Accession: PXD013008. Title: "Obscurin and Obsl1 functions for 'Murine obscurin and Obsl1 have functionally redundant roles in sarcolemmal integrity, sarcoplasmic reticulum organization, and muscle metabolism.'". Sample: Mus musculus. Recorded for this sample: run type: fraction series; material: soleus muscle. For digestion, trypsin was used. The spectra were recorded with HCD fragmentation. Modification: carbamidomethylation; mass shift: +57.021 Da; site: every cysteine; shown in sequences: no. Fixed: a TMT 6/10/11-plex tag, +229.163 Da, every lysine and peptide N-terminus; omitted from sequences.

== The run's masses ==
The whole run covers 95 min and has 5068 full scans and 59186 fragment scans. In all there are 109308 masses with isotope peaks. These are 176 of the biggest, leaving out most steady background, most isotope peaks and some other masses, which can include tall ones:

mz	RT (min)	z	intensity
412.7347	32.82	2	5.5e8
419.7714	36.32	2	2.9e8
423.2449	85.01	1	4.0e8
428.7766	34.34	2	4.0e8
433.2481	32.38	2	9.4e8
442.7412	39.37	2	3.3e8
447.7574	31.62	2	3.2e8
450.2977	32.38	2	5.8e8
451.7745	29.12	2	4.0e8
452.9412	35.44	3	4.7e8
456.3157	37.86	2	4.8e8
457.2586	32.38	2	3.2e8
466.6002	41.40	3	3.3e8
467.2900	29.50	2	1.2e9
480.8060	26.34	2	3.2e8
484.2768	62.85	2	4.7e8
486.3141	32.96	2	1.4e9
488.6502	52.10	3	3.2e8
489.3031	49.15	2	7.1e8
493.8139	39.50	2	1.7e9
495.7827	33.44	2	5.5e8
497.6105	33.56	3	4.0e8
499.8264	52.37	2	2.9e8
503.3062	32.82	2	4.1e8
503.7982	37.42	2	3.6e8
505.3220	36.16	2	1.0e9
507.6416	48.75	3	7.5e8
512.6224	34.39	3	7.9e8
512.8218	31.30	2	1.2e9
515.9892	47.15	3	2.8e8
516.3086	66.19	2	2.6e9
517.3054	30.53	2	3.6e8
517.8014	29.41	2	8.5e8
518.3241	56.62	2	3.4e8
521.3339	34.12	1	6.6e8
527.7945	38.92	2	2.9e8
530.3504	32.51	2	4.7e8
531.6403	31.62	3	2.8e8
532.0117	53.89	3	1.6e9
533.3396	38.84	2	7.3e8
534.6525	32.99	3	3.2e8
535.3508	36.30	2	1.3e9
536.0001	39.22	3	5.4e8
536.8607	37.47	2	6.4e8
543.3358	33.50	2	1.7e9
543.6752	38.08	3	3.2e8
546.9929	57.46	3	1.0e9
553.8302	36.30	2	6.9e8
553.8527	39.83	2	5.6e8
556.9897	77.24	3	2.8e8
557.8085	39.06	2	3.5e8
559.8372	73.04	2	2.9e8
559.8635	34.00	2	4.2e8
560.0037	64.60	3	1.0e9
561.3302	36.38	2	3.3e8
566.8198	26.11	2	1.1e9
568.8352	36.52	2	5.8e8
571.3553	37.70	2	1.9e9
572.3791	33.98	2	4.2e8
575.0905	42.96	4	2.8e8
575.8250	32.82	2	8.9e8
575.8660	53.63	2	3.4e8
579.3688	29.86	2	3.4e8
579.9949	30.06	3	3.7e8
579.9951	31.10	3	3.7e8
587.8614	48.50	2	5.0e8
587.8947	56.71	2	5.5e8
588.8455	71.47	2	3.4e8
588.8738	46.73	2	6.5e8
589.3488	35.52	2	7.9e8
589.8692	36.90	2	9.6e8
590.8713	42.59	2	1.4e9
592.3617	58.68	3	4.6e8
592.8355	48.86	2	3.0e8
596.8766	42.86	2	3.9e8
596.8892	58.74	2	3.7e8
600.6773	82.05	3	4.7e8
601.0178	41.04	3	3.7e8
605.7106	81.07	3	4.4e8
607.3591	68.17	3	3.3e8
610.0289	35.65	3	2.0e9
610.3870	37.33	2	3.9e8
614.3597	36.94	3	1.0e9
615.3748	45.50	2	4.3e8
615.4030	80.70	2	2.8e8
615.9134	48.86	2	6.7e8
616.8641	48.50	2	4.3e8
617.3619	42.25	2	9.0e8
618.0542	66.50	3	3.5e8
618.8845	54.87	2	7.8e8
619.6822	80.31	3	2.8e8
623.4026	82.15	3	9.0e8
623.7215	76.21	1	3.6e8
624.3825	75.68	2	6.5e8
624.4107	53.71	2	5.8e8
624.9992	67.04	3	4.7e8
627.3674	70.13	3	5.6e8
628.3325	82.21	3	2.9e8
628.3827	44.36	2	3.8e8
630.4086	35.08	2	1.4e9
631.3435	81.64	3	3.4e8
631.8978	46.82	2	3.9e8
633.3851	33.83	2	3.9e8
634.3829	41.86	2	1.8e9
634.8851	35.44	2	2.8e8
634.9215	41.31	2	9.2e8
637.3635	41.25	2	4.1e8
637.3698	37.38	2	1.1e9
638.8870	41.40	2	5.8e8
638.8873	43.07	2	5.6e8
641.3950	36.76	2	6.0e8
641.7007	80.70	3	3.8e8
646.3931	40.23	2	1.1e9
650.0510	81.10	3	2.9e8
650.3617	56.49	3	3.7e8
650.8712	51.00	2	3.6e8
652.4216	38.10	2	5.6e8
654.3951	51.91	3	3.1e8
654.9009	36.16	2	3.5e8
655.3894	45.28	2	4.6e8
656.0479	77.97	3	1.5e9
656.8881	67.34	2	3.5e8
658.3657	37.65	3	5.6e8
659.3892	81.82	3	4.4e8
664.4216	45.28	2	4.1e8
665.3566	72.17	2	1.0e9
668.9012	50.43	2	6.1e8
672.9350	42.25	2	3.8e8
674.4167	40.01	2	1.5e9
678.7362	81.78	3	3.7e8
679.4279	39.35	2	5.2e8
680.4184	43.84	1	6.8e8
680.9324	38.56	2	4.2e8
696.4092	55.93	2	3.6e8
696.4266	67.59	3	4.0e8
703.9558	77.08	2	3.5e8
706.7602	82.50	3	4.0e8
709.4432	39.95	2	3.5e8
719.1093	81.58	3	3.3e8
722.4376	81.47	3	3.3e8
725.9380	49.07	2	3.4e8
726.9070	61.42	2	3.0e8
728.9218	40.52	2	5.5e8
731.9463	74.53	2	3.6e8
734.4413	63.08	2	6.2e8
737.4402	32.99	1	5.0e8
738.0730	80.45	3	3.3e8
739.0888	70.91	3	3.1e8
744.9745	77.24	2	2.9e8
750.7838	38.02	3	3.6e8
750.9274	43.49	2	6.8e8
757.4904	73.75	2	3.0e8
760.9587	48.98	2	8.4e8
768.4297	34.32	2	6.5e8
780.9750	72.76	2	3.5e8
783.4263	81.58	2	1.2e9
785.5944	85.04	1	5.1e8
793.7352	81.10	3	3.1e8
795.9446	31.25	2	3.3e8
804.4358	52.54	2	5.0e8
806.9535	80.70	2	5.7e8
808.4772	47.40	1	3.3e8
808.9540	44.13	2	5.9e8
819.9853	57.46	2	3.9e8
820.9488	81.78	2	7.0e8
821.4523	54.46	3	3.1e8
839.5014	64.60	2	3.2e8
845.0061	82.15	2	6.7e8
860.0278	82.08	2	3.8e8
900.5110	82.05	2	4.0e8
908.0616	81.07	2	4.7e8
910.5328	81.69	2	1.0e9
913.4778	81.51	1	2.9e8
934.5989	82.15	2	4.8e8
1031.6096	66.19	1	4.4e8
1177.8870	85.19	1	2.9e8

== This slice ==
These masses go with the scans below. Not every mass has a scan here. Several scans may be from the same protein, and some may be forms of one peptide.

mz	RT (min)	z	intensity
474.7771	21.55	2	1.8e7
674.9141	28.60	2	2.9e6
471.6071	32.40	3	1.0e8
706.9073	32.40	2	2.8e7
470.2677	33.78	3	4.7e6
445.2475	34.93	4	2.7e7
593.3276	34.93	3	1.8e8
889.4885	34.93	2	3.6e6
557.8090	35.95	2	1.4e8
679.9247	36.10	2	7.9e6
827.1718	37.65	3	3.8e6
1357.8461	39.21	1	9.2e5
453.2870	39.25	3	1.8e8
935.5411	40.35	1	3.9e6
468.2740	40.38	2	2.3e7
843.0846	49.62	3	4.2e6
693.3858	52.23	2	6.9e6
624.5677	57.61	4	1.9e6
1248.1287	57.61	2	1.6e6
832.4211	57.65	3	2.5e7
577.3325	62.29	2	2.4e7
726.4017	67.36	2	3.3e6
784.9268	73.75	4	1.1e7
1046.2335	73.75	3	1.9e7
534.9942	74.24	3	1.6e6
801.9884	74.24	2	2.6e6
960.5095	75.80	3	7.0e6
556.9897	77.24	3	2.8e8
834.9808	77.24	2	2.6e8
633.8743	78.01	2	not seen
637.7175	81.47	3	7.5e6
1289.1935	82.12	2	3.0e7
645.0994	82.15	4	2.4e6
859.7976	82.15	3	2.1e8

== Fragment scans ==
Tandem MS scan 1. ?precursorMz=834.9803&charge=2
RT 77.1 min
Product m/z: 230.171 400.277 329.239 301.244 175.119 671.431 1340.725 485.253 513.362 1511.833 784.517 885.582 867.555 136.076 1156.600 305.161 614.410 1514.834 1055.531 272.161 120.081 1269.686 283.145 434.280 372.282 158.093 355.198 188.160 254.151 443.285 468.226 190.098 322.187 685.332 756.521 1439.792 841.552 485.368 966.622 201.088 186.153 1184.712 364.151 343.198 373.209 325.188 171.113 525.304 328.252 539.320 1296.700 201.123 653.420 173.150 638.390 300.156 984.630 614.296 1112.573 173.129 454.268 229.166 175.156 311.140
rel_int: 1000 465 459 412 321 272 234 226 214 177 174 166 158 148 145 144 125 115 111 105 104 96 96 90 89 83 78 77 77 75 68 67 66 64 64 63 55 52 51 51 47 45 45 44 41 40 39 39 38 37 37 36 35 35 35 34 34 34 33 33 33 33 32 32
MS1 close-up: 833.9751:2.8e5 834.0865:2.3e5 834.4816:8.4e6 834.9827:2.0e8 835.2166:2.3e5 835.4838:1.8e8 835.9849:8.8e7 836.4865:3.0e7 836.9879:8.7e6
First choice: VALTGLTVAEYFR
Est. probability: 99%
Matched peaks:
175.119 → y1
322.187 → y2
485.253 → y3
614.296 → y4
685.332 → y5
1156.600 → y10
1269.686 → y11
1340.725 → y12
329.239 → b1
400.277 → b2
513.362 → b3
614.410 → b4
671.431 → b5
784.517 → b6
984.630 → b8
1184.712 → b10
158.093 → y1-NH3
305.161 → y2-NH3
468.226 → y3-NH3
653.420 → b5-H2O
867.555 → b7-H2O
966.622 → b8-H2O
301.244 → a1
372.282 → a2
485.368 → a3
756.521 → a6
171.113 → internal GL
173.129 → internal TV-CO
201.088 → internal AE
201.123 → internal TV
254.151 → internal LTG-H2O
272.161 → internal LTG
283.145 → internal YF-CO
300.156 → internal VAE
311.140 → internal YF
343.198 → internal ALTG
364.151 → internal AEY
373.209 → internal TGLT
120.081 → immonium F
136.076 → immonium Y
230.171 → intact tag

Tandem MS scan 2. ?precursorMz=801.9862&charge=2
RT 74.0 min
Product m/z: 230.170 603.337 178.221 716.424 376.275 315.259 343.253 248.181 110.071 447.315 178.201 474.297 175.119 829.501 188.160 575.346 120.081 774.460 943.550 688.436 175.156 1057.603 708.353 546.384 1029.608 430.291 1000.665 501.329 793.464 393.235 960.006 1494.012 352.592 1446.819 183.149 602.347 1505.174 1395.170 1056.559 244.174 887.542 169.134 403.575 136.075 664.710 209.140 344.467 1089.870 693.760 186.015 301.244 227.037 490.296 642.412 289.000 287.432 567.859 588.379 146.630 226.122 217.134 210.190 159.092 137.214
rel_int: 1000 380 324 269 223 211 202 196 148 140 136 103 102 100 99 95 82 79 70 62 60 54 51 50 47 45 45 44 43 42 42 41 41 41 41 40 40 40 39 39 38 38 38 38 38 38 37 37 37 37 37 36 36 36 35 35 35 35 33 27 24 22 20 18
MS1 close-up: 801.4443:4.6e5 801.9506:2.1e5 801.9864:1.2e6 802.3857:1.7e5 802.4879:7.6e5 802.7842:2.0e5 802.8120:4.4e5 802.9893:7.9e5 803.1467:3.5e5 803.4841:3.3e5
First choice: IMELINNVAK
Est. probability: 99%
Matched peaks:
376.275 → y1
447.315 → y2
546.384 → y3
774.460 → y5
887.542 → y6
343.253 → b1
474.297 → b2
603.337 → b3
716.424 → b4
829.501 → b5
943.550 → b6
1057.603 → b7
430.291 → y2-NH3
642.412 → y4-H2O
315.259 → a1
575.346 → a3
793.464 → precursor-NH3++
230.170 → intact tag

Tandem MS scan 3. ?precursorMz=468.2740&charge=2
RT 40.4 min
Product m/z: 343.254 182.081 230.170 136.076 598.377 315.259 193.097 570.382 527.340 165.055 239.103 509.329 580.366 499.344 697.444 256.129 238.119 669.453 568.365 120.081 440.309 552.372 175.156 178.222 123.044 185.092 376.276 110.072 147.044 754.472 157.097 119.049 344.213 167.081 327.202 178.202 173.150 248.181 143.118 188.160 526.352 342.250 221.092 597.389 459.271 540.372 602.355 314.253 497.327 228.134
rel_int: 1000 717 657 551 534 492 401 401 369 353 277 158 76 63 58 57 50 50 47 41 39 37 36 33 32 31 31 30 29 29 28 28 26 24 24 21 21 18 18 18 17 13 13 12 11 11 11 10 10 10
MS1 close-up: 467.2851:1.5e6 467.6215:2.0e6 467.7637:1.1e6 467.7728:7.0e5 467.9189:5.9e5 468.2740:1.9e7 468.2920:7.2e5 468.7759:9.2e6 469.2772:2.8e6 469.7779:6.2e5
First choice: IPSAVGY
Est. probability: 99%
Matched peaks:
182.081 → y1
239.103 → y2
343.254 → b1
440.309 → b2
527.340 → b3
598.377 → b4
697.444 → b5
754.472 → b6
221.092 → y2-H2O
509.329 → b3-H2O
580.366 → b4-H2O
315.259 → a1
499.344 → a3
570.382 → a4
669.453 → a5
459.271 → precursor-H2O++
157.097 → internal VG
167.081 → internal PS-H2O
185.092 → internal PS
228.134 → internal AVG
238.119 → internal PSA-H2O
256.129 → internal PSA
136.076 → immonium Y
230.170 → intact tag

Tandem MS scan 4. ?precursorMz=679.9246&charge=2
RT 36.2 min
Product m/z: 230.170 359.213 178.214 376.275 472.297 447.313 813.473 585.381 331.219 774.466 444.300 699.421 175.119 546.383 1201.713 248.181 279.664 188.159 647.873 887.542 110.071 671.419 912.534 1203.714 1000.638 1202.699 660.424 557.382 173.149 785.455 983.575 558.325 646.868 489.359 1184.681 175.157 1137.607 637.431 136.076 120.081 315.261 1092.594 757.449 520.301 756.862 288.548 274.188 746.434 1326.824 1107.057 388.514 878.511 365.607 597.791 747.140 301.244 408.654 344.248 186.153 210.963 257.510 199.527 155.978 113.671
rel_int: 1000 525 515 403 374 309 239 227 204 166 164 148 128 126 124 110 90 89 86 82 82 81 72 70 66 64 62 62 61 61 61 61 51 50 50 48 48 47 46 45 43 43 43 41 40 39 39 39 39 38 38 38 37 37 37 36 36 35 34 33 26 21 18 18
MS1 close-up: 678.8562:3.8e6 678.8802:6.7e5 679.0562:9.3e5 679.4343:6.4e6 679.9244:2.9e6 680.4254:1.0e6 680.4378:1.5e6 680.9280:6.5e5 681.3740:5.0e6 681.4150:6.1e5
Against scan 2, this peptide measures about 244.12 Da lighter. Recurring here: that scan's y1, y2, y3, y5 and y6. Shifted by that mass: scan 2's b3 to 359.213 (b1 here), b4 to 472.297 (b2 here), b5 to 585.381 (b3 here), b6 to 699.421 (b4 here), b7 to 813.473 (b5 here).
First choice: ELINNVAK
Est. probability: 99%
Matched peaks:
376.275 → y1
447.313 → y2
546.383 → y3
660.424 → y4
774.466 → y5
887.542 → y6
1000.638 → y7
359.213 → b1
472.297 → b2
585.381 → b3
699.421 → b4
813.473 → b5
912.534 → b6
983.575 → b7
757.449 → y5-NH3
331.219 → a1
444.300 → a2
557.382 → a3
671.419 → precursor-NH3++
230.170 → intact tag

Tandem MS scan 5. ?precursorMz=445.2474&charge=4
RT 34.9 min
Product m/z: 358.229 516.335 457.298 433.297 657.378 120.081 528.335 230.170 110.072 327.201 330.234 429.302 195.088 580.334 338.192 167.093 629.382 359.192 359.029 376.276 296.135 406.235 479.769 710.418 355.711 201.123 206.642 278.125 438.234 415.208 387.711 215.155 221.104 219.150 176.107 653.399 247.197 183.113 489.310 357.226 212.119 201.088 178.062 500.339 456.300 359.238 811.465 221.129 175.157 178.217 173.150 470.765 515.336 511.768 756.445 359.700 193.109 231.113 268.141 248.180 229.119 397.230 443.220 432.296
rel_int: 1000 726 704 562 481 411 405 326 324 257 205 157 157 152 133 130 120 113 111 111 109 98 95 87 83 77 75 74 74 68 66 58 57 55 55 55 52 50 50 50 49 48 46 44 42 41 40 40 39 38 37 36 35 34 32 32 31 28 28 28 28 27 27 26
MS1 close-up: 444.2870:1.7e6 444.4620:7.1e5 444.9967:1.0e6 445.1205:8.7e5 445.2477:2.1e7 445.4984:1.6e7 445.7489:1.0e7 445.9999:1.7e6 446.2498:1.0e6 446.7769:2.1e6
First choice: QVAEVFTGHM[Oxidation]GK
Est. probability: 99%
Matched peaks:
376.276 → y1
433.297 → y2
580.334 → y3
387.711 → y5++
438.234 → y6++
511.768 → y7++
358.229 → b1
457.298 → b2
528.335 → b3
657.378 → b4
756.445 → b5
516.335 → y3-CH4SO
710.418 → y5-CH4SO
355.711 → y5-CH4SO++
811.465 → y6-CH4SO
406.235 → y6-CH4SO++
479.769 → y7-CH4SO++
330.234 → a1
429.302 → a2
500.339 → a3
629.382 → a4
167.093 → internal GH-CO
195.088 → internal GH
201.088 → internal AE
201.123 → internal EV-CO
229.119 → internal EV
278.125 → internal TGH-H2O
296.135 → internal TGH
110.072 → immonium H
120.081 → immonium F
230.170 → intact tag

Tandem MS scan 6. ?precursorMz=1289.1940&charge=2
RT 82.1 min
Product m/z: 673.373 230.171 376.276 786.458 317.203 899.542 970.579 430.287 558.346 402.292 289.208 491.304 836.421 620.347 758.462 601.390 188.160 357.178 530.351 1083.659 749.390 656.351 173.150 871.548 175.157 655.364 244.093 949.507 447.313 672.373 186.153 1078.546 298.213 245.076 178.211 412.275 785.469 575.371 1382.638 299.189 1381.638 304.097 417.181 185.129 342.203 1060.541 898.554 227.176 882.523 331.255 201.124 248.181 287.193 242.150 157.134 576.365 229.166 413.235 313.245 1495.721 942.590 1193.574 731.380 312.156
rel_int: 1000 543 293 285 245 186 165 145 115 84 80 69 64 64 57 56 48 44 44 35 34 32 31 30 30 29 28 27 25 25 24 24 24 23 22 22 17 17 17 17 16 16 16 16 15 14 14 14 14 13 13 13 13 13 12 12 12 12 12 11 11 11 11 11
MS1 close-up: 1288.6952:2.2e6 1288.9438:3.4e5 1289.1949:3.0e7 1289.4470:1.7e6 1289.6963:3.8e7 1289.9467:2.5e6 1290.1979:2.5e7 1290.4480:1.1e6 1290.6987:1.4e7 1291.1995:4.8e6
First choice: SLQDIIAILGMDELSEEDK
Est. probability: 99%
Matched peaks:
376.276 → y1
491.304 → y2
620.347 → y3
749.390 → y4
836.421 → y5
949.507 → y6
1078.546 → y7
1193.574 → y8
1381.638 → y10
317.203 → b1
430.287 → b2
558.346 → b3
673.373 → b4
786.458 → b5
899.542 → b6
970.579 → b7
1083.659 → b8
731.380 → y4-H2O
1060.541 → y7-H2O
412.275 → b2-H2O
655.364 → b4-H2O
656.351 → b4-NH3
882.523 → b6-NH3
289.208 → a1
402.292 → a2
530.351 → a3
758.462 → a5
871.548 → a6
942.590 → a7
157.134 → internal IA-CO
185.129 → internal IA
201.124 → internal LS
227.176 → internal II
242.150 → internal LQ
244.093 → internal QD
245.076 → internal DE
298.213 → internal IIA
304.097 → internal GMD
342.203 → internal DII
357.178 → internal LQD
417.181 → internal LGMD
230.171 → intact tag
1382.638 → y10 M+1

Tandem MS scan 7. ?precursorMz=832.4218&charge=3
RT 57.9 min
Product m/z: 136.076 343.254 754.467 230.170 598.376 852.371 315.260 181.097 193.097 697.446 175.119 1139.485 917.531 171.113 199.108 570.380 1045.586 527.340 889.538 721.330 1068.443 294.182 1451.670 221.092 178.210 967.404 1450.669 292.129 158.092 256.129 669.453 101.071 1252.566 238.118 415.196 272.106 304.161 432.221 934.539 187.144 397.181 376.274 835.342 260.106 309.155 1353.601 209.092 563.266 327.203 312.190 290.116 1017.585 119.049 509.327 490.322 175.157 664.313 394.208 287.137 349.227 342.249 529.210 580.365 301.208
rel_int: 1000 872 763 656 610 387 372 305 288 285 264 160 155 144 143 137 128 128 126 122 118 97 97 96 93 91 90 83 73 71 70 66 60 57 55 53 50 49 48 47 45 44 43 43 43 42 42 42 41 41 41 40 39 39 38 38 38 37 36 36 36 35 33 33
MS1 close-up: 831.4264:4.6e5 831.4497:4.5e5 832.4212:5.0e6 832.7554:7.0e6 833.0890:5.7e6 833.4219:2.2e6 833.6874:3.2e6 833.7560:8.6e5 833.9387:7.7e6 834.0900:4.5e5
Against scan 3, this peptide measures about 1559.71 Da heavier. The peaks in common include scan 3's b1, b3, b4, b5 and b6.
First choice: IPSAVGYQPTLATDMGTMQER
Est. probability: 99%
Matched peaks:
175.119 → y1
304.161 → y2
432.221 → y3
563.266 → y4
664.313 → y5
721.330 → y6
852.371 → y7
967.404 → y8
1068.443 → y9
1139.485 → y10
1252.566 → y11
1450.669 → y13
343.254 → b1
527.340 → b3
598.376 → b4
697.446 → b5
754.467 → b6
917.531 → b7
1045.586 → b8
158.092 → y1-NH3
287.137 → y2-NH3
415.196 → y3-NH3
835.342 → y7-NH3
509.327 → b3-H2O
580.365 → b4-H2O
315.260 → a1
570.380 → a4
669.453 → a5
889.538 → a7
171.113 → internal AV
181.097 → internal PT-H2O
193.097 → internal GY-CO
199.108 → internal PT
221.092 → internal GY
238.118 → internal PSA-H2O
256.129 → internal PSA
260.106 → internal MQ
272.106 → internal MGT-H2O
290.116 → internal MGT
292.129 → internal YQ
294.182 → internal PTL-H2O
312.190 → internal PTL
101.071 → immonium Q
136.076 → immonium Y
230.170 → intact tag
1451.670 → y13 M+1

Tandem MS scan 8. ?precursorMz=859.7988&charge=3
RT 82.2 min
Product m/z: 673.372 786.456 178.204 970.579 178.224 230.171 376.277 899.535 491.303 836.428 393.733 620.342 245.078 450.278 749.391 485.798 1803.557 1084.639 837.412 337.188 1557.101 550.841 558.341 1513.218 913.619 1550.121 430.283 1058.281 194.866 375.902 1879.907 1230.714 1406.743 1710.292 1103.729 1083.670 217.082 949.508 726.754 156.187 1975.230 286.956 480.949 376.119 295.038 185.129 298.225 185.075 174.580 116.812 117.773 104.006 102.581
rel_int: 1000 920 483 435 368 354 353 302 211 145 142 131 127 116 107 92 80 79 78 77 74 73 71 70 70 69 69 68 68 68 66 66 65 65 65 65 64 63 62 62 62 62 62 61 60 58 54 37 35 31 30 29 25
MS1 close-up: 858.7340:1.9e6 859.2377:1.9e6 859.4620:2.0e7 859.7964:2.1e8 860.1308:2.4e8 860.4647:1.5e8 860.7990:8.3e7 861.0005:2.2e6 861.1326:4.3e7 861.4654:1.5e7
The same neutral mass as scan 6, at another charge and at about the same time. Shared peaks include scan 6's b7, b8, y1, y2, y3, y4, y5 and y6.
First choice: SLQDIIAILGMDELSEEDK
Est. probability: 99%
Matched peaks:
376.277 → y1
491.303 → y2
620.342 → y3
749.391 → y4
836.428 → y5
949.508 → y6
430.283 → b2
558.341 → b3
673.372 → b4
786.456 → b5
899.535 → b6
970.579 → b7
1083.670 → b8
185.129 → internal IA
217.082 → internal SE
245.078 → internal DE
376.119 → internal MDE
230.171 → intact tag

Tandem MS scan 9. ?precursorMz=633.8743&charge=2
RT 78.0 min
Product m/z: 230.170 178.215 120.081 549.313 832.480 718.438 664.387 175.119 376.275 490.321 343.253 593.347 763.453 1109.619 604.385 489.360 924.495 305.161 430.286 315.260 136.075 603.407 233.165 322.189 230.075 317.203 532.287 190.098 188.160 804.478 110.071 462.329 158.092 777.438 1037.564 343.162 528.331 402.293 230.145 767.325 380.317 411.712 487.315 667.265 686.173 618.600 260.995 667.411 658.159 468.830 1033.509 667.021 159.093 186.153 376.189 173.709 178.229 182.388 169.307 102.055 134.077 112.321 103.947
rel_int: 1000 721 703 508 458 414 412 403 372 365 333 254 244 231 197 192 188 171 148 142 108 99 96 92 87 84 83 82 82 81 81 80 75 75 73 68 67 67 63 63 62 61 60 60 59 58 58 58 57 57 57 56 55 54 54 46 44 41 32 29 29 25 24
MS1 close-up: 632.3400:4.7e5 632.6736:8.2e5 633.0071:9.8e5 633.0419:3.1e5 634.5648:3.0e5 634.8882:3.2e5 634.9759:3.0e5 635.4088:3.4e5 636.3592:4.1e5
First choice: LFIDNIFR
Est. probability: 99%
Matched peaks:
175.119 → y1
322.189 → y2
549.313 → y4
777.438 → y6
924.495 → y7
343.253 → b1
490.321 → b2
603.407 → b3
718.438 → b4
832.480 → b5
158.092 → y1-NH3
305.161 → y2-NH3
532.287 → y4-NH3
315.260 → a1
462.329 → a2
804.478 → a5
230.075 → internal DN
343.162 → internal IDN
376.189 → internal FID
120.081 → immonium F
230.170 → intact tag

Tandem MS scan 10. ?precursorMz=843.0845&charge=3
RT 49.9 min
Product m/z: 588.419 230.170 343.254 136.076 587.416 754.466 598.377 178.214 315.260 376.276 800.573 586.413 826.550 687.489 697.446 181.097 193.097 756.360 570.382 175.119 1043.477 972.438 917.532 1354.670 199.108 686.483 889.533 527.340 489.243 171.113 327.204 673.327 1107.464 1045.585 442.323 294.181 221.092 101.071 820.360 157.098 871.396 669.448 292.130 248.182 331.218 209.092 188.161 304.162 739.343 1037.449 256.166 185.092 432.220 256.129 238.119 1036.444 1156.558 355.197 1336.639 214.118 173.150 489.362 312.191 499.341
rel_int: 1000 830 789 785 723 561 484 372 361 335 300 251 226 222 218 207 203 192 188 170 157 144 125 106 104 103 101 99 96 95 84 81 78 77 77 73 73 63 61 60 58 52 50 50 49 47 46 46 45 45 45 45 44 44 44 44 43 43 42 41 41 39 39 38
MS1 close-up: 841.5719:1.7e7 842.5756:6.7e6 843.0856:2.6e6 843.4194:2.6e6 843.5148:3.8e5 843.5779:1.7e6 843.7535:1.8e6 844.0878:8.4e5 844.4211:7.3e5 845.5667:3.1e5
Against scan 7, the neutral mass is about 31.99 Da heavier. Recurring here: scan 7's b4, b5, b6, b7, b8, y1, y2 and y3.
First choice: IPSAVGYQPTLATDM[Oxidation]GTM[Oxidation]QER
Est. probability: 99%
Matched peaks:
175.119 → y1
304.162 → y2
432.220 → y3
343.254 → b1
527.340 → b3
598.377 → b4
697.446 → b5
754.466 → b6
917.532 → b7
1045.585 → b8
673.327 → y6-CH4SO
820.360 → y7-CH4SO
1036.444 → y9-CH4SO
315.260 → a1
499.341 → a3
570.382 → a4
669.448 → a5
889.533 → a7
238.119 → internal PSA-H2O
256.129 → internal PSA
294.181 → internal PTL-H2O
312.191 → internal PTL
355.197 → internal PSAV
101.071 → immonium Q
136.076 → immonium Y
230.170 → intact tag
1037.449 → y9-CH4SO M+1

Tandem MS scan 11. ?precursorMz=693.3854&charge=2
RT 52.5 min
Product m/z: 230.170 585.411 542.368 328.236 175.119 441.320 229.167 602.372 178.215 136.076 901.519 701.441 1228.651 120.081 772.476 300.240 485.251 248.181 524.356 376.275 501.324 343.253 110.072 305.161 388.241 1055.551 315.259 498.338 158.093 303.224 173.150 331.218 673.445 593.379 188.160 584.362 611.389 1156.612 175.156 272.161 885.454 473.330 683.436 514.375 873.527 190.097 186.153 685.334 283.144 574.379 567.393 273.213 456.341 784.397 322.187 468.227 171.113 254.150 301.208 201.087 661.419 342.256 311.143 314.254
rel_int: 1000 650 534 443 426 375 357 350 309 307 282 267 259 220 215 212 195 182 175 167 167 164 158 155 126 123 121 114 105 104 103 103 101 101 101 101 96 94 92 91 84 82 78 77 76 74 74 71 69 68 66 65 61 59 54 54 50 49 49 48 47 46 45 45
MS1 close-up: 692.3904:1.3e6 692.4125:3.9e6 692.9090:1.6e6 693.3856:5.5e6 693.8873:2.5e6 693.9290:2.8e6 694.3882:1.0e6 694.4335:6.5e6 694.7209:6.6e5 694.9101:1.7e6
Against scan 1, the neutral mass is about 283.19 Da lighter. Shared peaks include scan 1's y1, y2, y3 and y5. Moved by the same mass: scan 1's b4 to 331.218 (b1 here), b5 to 388.241 (b2 here), b6 to 501.324 (b3 here), b8 to 701.441 (b5 here), b10 to 901.519 (b7 here).
First choice: TGLTVAEYFR
Est. probability: 99%
Matched peaks:
175.119 → y1
322.187 → y2
485.251 → y3
685.334 → y5
784.397 → y6
885.454 → y7
1055.551 → y9
331.218 → b1
388.241 → b2
501.324 → b3
602.372 → b4
701.441 → b5
772.476 → b6
901.519 → b7
158.093 → y1-NH3
305.161 → y2-NH3
468.227 → y3-NH3
584.362 → b4-H2O
683.436 → b5-H2O
303.224 → a1
473.330 → a3
574.379 → a4
673.445 → a5
873.527 → a7
254.150 → internal GLT-H2O
272.161 → internal GLT
120.081 → immonium F
136.076 → immonium Y
230.170 → intact tag

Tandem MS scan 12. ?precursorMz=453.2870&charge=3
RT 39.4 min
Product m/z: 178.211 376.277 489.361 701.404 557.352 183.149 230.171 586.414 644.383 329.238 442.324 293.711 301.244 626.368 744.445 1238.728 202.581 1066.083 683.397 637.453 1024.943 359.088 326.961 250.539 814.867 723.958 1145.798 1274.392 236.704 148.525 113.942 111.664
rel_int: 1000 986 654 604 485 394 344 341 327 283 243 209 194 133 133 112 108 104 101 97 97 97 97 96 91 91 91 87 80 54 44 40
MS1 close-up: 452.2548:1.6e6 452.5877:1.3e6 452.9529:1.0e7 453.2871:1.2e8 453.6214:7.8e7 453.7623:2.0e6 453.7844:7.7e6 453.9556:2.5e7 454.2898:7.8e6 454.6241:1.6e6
First choice: VLDSGAPIK
Est. probability: 99%
Matched peaks:
376.277 → y1
489.361 → y2
586.414 → y3
293.711 → y3++
329.238 → b1
442.324 → b2
557.352 → b3
644.383 → b4
701.404 → b5
626.368 → b4-H2O
683.397 → b5-H2O
301.244 → a1
230.171 → intact tag

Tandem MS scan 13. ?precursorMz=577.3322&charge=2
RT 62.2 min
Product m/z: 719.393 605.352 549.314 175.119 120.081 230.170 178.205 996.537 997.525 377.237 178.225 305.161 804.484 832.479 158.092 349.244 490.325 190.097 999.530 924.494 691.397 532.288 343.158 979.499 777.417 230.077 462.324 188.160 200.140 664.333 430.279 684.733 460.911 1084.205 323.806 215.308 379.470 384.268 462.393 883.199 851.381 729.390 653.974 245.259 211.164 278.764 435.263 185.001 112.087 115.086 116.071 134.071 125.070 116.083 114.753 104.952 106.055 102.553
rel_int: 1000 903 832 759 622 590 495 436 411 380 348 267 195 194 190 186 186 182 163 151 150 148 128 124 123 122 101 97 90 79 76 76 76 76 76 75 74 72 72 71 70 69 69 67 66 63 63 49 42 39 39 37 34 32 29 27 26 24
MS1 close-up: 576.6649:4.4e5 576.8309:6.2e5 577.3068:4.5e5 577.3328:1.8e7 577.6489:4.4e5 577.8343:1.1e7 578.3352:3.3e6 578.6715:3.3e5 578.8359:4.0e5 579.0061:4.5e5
Against scan 9, this peptide measures about 113.08 Da lighter. Recurring here: scan 9's y1 and y4. Moved by the same mass: that scan's b2 to 377.237 (b1 here), b3 to 490.325 (b2 here), b4 to 605.352 (b3 here), b5 to 719.393 (b4 here).
First choice: FIDNIFR
Est. probability: 99%
Matched peaks:
175.119 → y1
549.314 → y4
664.333 → y5
777.417 → y6
377.237 → b1
490.325 → b2
605.352 → b3
719.393 → b4
832.479 → b5
158.092 → y1-NH3
305.161 → y2-NH3
532.288 → y4-NH3
349.244 → a1
462.324 → a2
691.397 → a4
804.484 → a5
230.077 → internal DN
112.087 → immonium R-NH3
120.081 → immonium F
230.170 → intact tag

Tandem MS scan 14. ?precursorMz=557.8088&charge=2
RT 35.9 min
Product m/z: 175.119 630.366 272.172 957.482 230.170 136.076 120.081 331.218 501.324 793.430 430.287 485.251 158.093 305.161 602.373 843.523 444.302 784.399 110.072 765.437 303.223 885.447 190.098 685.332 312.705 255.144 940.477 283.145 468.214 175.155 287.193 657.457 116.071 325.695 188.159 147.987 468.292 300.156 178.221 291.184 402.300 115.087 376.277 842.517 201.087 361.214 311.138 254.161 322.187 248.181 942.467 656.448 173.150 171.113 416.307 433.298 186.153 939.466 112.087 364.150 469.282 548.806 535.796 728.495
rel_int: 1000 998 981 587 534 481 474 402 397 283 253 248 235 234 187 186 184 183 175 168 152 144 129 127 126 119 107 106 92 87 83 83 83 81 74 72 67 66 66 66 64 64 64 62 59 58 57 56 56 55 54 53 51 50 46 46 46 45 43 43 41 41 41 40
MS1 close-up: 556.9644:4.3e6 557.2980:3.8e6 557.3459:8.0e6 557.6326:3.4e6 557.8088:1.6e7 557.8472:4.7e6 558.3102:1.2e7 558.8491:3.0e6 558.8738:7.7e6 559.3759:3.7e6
Against scan 11, the neutral mass is about 271.15 Da lighter. Recurring here: scan 11's b1, y1, y2, y3, y5 and y6. Moved by the same mass: scan 11's b5 to 430.287 (b2 here), b6 to 501.324 (b3 here), b7 to 630.366 (b4 here).
First choice: TVAEYFR
Est. probability: 99%
Matched peaks:
175.119 → y1
322.187 → y2
485.251 → y3
685.332 → y5
784.399 → y6
331.218 → b1
430.287 → b2
501.324 → b3
630.366 → b4
793.430 → b5
158.093 → y1-NH3
305.161 → y2-NH3
303.223 → a1
602.373 → a4
765.437 → a5
548.806 → precursor-H2O++
171.113 → internal VA
201.087 → internal AE
283.145 → internal YF-CO
300.156 → internal VAE
311.138 → internal YF
364.150 → internal AEY
112.087 → immonium R-NH3
120.081 → immonium F
136.076 → immonium Y
230.170 → intact tag

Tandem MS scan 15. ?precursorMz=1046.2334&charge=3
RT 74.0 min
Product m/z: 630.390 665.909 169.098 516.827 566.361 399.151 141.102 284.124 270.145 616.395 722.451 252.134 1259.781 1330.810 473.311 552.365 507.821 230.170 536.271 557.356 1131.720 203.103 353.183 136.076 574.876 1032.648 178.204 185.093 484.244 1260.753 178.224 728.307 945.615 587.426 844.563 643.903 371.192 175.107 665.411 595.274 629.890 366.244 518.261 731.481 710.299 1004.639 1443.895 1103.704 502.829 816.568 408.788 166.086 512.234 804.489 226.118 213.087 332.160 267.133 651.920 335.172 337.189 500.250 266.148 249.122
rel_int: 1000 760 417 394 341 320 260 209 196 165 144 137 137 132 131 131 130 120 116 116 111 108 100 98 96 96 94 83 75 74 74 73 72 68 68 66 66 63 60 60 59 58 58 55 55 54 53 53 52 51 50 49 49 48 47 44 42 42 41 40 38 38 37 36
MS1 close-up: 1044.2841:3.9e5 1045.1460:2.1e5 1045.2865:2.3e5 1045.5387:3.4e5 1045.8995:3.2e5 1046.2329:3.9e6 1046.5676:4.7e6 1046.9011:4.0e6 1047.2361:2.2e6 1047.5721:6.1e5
First choice: KGSITSVQAIYVPADDLTDPAPATTF
Est. probability: 90%
Matched peaks:
166.086 → y1
267.133 → y2
536.271 → y5
587.426 → b1
731.481 → b3
366.244 → b3++
844.563 → b4
945.615 → b5
473.311 → b5++
1032.648 → b6
516.827 → b6++
1131.720 → b7
566.361 → b7++
1259.781 → b8
630.390 → b8++
1330.810 → b9
665.909 → b9++
1443.895 → b10
722.451 → b10++
249.122 → y2-H2O
518.261 → y5-H2O
507.821 → b6-H2O++
557.356 → b7-H2O++
816.568 → a4
141.102 → internal PA-CO
169.098 → internal PA
175.107 → internal TT-CO
185.093 → internal DP-CO
203.103 → internal TT
213.087 → internal DP
252.134 → internal PAT-H2O
266.148 → internal PAP
270.145 → internal PAT
284.124 → internal PAD
337.189 → internal PAPA
371.192 → internal PATT
399.151 → internal PADD
512.234 → internal PADDL
136.076 → immonium Y
230.170 → intact tag

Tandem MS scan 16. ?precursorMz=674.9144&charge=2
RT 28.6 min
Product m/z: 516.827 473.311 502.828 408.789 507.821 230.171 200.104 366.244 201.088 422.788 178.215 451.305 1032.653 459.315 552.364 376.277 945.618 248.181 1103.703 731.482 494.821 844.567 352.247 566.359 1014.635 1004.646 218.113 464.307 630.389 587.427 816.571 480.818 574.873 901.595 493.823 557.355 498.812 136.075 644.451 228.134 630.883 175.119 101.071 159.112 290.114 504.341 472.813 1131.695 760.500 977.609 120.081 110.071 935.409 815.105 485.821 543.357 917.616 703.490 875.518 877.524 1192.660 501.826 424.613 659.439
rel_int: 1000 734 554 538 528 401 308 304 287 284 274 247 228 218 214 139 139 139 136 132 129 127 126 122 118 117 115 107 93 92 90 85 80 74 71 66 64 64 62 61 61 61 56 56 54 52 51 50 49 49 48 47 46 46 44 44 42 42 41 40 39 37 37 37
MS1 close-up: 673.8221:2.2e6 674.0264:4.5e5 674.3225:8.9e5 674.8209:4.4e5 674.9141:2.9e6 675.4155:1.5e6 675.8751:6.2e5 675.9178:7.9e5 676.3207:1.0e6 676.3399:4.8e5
Compared with scan 15, the neutral mass is about 1787.86 Da lighter. The peaks in common include that scan's b3, b4, b5, b5++, b6, b6++, b7++ and b8++.
First choice: KGSITSVQA
Est. probability: 99%
Matched peaks:
218.113 → y2
587.427 → b1
644.451 → b2
731.482 → b3
844.567 → b4
422.788 → b4++
945.618 → b5
473.311 → b5++
1032.653 → b6
516.827 → b6++
566.359 → b7++
630.389 → b8++
200.104 → y2-H2O
201.088 → y2-NH3
464.307 → b5-H2O++
1014.635 → b6-H2O
507.821 → b6-H2O++
557.355 → b7-H2O++
703.490 → a3
816.571 → a4
917.616 → a5
1004.646 → a6
228.134 → internal VQ
101.071 → immonium Q
230.171 → intact tag

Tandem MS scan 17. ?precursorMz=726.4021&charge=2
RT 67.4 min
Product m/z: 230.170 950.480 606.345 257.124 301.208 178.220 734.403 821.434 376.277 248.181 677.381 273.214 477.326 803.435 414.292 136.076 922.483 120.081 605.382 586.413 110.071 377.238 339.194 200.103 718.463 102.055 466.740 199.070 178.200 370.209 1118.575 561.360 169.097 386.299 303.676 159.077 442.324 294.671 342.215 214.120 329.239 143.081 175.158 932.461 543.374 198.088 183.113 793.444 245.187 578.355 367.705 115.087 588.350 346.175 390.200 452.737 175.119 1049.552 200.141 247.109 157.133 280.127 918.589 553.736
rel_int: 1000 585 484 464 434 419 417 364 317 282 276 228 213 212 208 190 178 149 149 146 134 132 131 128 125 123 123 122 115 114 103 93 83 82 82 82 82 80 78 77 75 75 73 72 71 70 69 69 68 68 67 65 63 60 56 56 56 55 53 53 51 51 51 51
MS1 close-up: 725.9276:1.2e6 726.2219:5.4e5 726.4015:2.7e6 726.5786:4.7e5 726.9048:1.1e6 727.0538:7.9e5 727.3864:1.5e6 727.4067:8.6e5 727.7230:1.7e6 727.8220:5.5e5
First choice: FTQAGSEVSALL
Est. probability: 99%
Matched peaks:
245.187 → y2
377.238 → b1
606.345 → b3
677.381 → b4
734.403 → b5
821.434 → b6
950.480 → b7
1049.552 → b8
803.435 → b6-H2O
932.461 → b7-H2O
1118.575 → b9-H2O
578.355 → a3
793.444 → a6
922.483 → a7
257.124 → internal QAG
102.055 → immonium E
120.081 → immonium F
230.170 → intact tag

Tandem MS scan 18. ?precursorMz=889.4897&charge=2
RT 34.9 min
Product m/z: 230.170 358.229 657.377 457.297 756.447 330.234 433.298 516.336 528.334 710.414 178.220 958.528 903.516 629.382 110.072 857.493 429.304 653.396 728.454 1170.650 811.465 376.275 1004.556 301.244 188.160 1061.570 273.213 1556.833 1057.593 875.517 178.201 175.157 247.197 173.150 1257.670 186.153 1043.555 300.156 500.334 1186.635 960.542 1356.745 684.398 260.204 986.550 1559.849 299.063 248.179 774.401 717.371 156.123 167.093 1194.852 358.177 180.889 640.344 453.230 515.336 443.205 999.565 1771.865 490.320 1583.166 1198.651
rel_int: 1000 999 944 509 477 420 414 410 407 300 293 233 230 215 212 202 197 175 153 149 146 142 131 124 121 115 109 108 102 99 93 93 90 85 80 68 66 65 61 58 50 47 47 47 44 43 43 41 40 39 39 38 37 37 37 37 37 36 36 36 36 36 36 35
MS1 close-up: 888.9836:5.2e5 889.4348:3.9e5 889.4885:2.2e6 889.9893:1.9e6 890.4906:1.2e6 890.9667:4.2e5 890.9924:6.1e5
Same neutral mass as scan 5, at another charge and at about the same time. Shared peaks include scan 5's b1, b2, b3, b4, b5, y1 and y2.
First choice: QVAEVFTGHM[Oxidation]GK
Est. probability: 99%
Matched peaks:
376.275 → y1
433.298 → y2
358.229 → b1
457.297 → b2
528.334 → b3
657.377 → b4
756.447 → b5
903.516 → b6
1004.556 → b7
1198.651 → b9
516.336 → y3-CH4SO
653.396 → y4-CH4SO
710.414 → y5-CH4SO
811.465 → y6-CH4SO
958.528 → y7-CH4SO
1057.593 → y8-CH4SO
1186.635 → y9-CH4SO
1356.745 → y11-CH4SO
640.344 → b4-NH3
986.550 → b7-H2O
330.234 → a1
429.304 → a2
500.334 → a3
629.382 → a4
728.454 → a5
875.517 → a6
1170.650 → a9
857.493 → precursor-CH4SO++
300.156 → internal VAE
443.205 → internal FTGH
110.072 → immonium H
230.170 → intact tag

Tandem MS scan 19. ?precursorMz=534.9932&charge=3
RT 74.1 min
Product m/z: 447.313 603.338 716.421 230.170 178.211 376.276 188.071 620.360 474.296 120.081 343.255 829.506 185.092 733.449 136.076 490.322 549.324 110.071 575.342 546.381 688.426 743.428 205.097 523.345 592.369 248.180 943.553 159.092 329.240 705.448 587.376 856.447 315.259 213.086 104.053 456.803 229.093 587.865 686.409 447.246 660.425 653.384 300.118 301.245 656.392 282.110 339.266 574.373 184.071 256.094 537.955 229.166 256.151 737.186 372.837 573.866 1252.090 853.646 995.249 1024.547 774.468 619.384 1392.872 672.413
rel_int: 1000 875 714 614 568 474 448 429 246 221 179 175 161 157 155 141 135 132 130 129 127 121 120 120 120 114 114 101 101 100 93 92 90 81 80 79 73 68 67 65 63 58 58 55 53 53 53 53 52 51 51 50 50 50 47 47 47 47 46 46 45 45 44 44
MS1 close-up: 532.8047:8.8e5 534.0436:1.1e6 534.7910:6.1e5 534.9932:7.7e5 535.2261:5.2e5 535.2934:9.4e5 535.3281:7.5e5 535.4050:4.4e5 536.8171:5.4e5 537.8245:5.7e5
Same neutral mass as scan 2, in a different charge state and at about the same time. The peaks in common include that scan's b3, b4, b5, b6, y1, y2, y3 and y5.
First choice: IMELINNVAK
Est. probability: 99%
Matched peaks:
376.276 → y1
447.313 → y2
546.381 → y3
660.425 → y4
774.468 → y5
343.255 → b1
474.296 → b2
603.338 → b3
716.421 → b4
829.506 → b5
943.553 → b6
315.259 → a1
575.342 → a3
688.426 → a4
229.093 → internal NN
104.053 → immonium M
230.170 → intact tag

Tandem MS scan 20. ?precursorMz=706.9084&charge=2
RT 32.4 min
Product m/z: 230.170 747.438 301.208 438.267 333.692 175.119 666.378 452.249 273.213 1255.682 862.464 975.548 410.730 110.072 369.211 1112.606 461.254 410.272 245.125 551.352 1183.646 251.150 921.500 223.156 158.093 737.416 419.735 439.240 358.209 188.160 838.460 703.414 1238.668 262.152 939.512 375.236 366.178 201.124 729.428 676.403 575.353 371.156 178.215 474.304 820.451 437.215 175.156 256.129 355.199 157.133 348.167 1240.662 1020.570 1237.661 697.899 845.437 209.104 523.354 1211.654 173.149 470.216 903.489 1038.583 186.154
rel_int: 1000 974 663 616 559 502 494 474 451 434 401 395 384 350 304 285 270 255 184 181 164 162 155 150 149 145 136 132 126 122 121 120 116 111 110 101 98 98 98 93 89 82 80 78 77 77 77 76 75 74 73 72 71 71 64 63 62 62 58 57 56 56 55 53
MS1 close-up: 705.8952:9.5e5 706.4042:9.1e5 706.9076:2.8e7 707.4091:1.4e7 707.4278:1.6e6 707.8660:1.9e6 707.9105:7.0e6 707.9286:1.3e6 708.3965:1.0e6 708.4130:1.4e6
First choice: AHLDATTVLSR
Est. probability: 99%
Matched peaks:
175.119 → y1
262.152 → y2
375.236 → y3
474.304 → y4
575.353 → y5
676.403 → y6
747.438 → y7
862.464 → y8
975.548 → y9
1112.606 → y10
301.208 → b1
438.267 → b2
551.352 → b3
666.378 → b4
737.416 → b5
369.211 → b5++
838.460 → b6
419.735 → b6++
939.512 → b7
1038.583 → b8
158.093 → y1-NH3
245.125 → y2-NH3
358.209 → y3-NH3
729.428 → y7-H2O
845.437 → y8-NH3
820.451 → b6-H2O
410.730 → b6-H2O++
921.500 → b7-H2O
461.254 → b7-H2O++
1020.570 → b8-H2O
273.213 → a1
410.272 → a2
523.354 → a3
697.899 → precursor-H2O++
201.124 → internal TV
223.156 → internal HL-CO
251.150 → internal HL
366.178 → internal HLD
437.215 → internal HLDA
110.072 → immonium H
230.170 → intact tag

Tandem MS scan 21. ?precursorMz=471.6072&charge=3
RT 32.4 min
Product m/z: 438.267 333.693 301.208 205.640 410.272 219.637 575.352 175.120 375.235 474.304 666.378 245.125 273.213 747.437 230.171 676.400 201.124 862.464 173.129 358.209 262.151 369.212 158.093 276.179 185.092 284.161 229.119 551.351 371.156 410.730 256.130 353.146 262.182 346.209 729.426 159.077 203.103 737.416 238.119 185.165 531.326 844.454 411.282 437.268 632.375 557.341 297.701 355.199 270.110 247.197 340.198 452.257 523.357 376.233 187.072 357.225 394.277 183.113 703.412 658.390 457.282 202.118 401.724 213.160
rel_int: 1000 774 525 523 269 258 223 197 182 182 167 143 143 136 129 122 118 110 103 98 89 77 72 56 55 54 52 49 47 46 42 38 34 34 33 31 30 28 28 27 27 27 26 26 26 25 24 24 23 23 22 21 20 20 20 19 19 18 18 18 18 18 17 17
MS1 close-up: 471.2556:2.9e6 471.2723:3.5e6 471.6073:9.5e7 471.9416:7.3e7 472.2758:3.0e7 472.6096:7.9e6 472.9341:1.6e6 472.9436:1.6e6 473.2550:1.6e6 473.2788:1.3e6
The same neutral mass as scan 20, in a different charge state and at about the same time. The peaks in common include scan 20's y1, y2, y3, y4, y5, y6, y7 and y8.
First choice: AHLDATTVLSR
Est. probability: 99%
Matched peaks:
175.120 → y1
262.151 → y2
375.235 → y3
474.304 → y4
575.352 → y5
676.400 → y6
747.437 → y7
862.464 → y8
301.208 → b1
438.267 → b2
219.637 → b2++
551.351 → b3
276.179 → b3++
666.378 → b4
333.693 → b4++
737.416 → b5
369.212 → b5++
158.093 → y1-NH3
245.125 → y2-NH3
357.225 → y3-H2O
358.209 → y3-NH3
457.282 → y4-NH3
557.341 → y5-H2O
658.390 → y6-H2O
729.426 → y7-H2O
844.454 → y8-H2O
410.730 → b6-H2O++
273.213 → a1
410.272 → a2
523.357 → a3
159.077 → internal DA-CO
173.129 → internal TV-CO
183.113 → internal TV-H2O
185.092 → internal TT-H2O
185.165 → internal VL-CO
187.072 → internal DA
201.124 → internal TV
203.103 → internal TT
213.160 → internal VL
229.119 → internal LD
230.171 → intact tag

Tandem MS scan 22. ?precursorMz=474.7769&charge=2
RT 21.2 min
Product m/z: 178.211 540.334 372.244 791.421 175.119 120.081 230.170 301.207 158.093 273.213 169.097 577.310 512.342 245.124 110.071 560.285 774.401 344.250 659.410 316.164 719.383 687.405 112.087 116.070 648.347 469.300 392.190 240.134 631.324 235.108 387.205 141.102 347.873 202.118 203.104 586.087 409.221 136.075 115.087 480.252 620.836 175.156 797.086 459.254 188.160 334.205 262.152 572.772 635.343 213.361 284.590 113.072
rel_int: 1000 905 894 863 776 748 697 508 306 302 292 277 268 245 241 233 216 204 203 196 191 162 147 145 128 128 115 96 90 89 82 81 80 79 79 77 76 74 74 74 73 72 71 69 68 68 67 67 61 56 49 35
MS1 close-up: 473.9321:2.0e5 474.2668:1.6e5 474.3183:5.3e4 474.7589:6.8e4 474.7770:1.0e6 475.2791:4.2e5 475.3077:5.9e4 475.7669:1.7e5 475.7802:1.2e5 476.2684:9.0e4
First choice: AAPAGVHP
Est. probability: 95%
Matched peaks:
116.070 → y1
409.221 → y4
480.252 → y5
577.310 → y6
648.347 → y7
301.207 → b1
372.244 → b2
469.300 → b3
540.334 → b4
273.213 → a1
344.250 → a2
512.342 → a4
240.134 → internal APA
110.071 → immonium H
230.170 → intact tag

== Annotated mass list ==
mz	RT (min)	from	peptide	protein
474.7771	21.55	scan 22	AAPAGVHP	Atp5f1b
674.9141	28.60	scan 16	KGSITSVQA	Atp5f1b
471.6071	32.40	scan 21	AHLDATTVLSR	Atp5f1b
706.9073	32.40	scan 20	AHLDATTVLSR	Atp5f1b
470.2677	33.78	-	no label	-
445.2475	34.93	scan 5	QVAEVFTGHM[Oxidation]GK	Atp5f1b
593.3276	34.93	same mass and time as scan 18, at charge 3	QVAEVFTGHM[Oxidation]GK	Atp5f1b
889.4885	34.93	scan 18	QVAEVFTGHM[Oxidation]GK	Atp5f1b
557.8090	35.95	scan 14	TVAEYFR	Atp5f1b
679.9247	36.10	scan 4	ELINNVAK	Atp5f1b
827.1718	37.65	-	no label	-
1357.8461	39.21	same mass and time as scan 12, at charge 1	VLDSGAPIK	Atp5f1b
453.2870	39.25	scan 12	VLDSGAPIK	Atp5f1b
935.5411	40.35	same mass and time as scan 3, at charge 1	IPSAVGY	Atp5f1b
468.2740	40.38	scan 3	IPSAVGY	Atp5f1b
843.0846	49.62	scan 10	IPSAVGYQPTLATDM[Oxidation]GTM[Oxidation]QER	Atp5f1b
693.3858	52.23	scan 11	TGLTVAEYFR	Atp5f1b
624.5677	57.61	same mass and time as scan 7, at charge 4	IPSAVGYQPTLATDMGTMQER	Atp5f1b
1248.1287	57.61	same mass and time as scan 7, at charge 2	IPSAVGYQPTLATDMGTMQER	Atp5f1b
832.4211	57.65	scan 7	IPSAVGYQPTLATDMGTMQER	Atp5f1b
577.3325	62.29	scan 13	FIDNIFR	Atp5f1b
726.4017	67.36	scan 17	FTQAGSEVSALL	Atp5f1b
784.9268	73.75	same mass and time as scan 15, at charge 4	KGSITSVQAIYVPADDLTDPAPATTF	Atp5f1b
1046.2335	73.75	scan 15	KGSITSVQAIYVPADDLTDPAPATTF	Atp5f1b
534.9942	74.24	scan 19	IMELINNVAK	Atp5f1b
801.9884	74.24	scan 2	IMELINNVAK	Atp5f1b
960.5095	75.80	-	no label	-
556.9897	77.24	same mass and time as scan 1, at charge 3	VALTGLTVAEYFR	Atp5f1b
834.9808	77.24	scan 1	VALTGLTVAEYFR	Atp5f1b
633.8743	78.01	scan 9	LFIDNIFR	Atp5f1b
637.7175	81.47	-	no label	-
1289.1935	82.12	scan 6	SLQDIIAILGMDELSEEDK	Atp5f1b
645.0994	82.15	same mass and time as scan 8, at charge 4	SLQDIIAILGMDELSEEDK	Atp5f1b
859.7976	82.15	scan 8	SLQDIIAILGMDELSEEDK	Atp5f1b

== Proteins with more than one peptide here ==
- Scans 1, 2, 3, 4, 5, 6, 7, 8, 9, 10, 11, 12, 13, 14, 15, 16, 17, 18, 19, 20, 21 and 22: 17 peptides of ATP synthase F(1) complex catalytic subunit beta, mitochondrial (Atp5f1b, P56480). These scans cover residues 35-42, 125-133, 216-225, 282-294, 303-322, 325-345, 351-387, 433-451 and 469-480 of its 529 residues.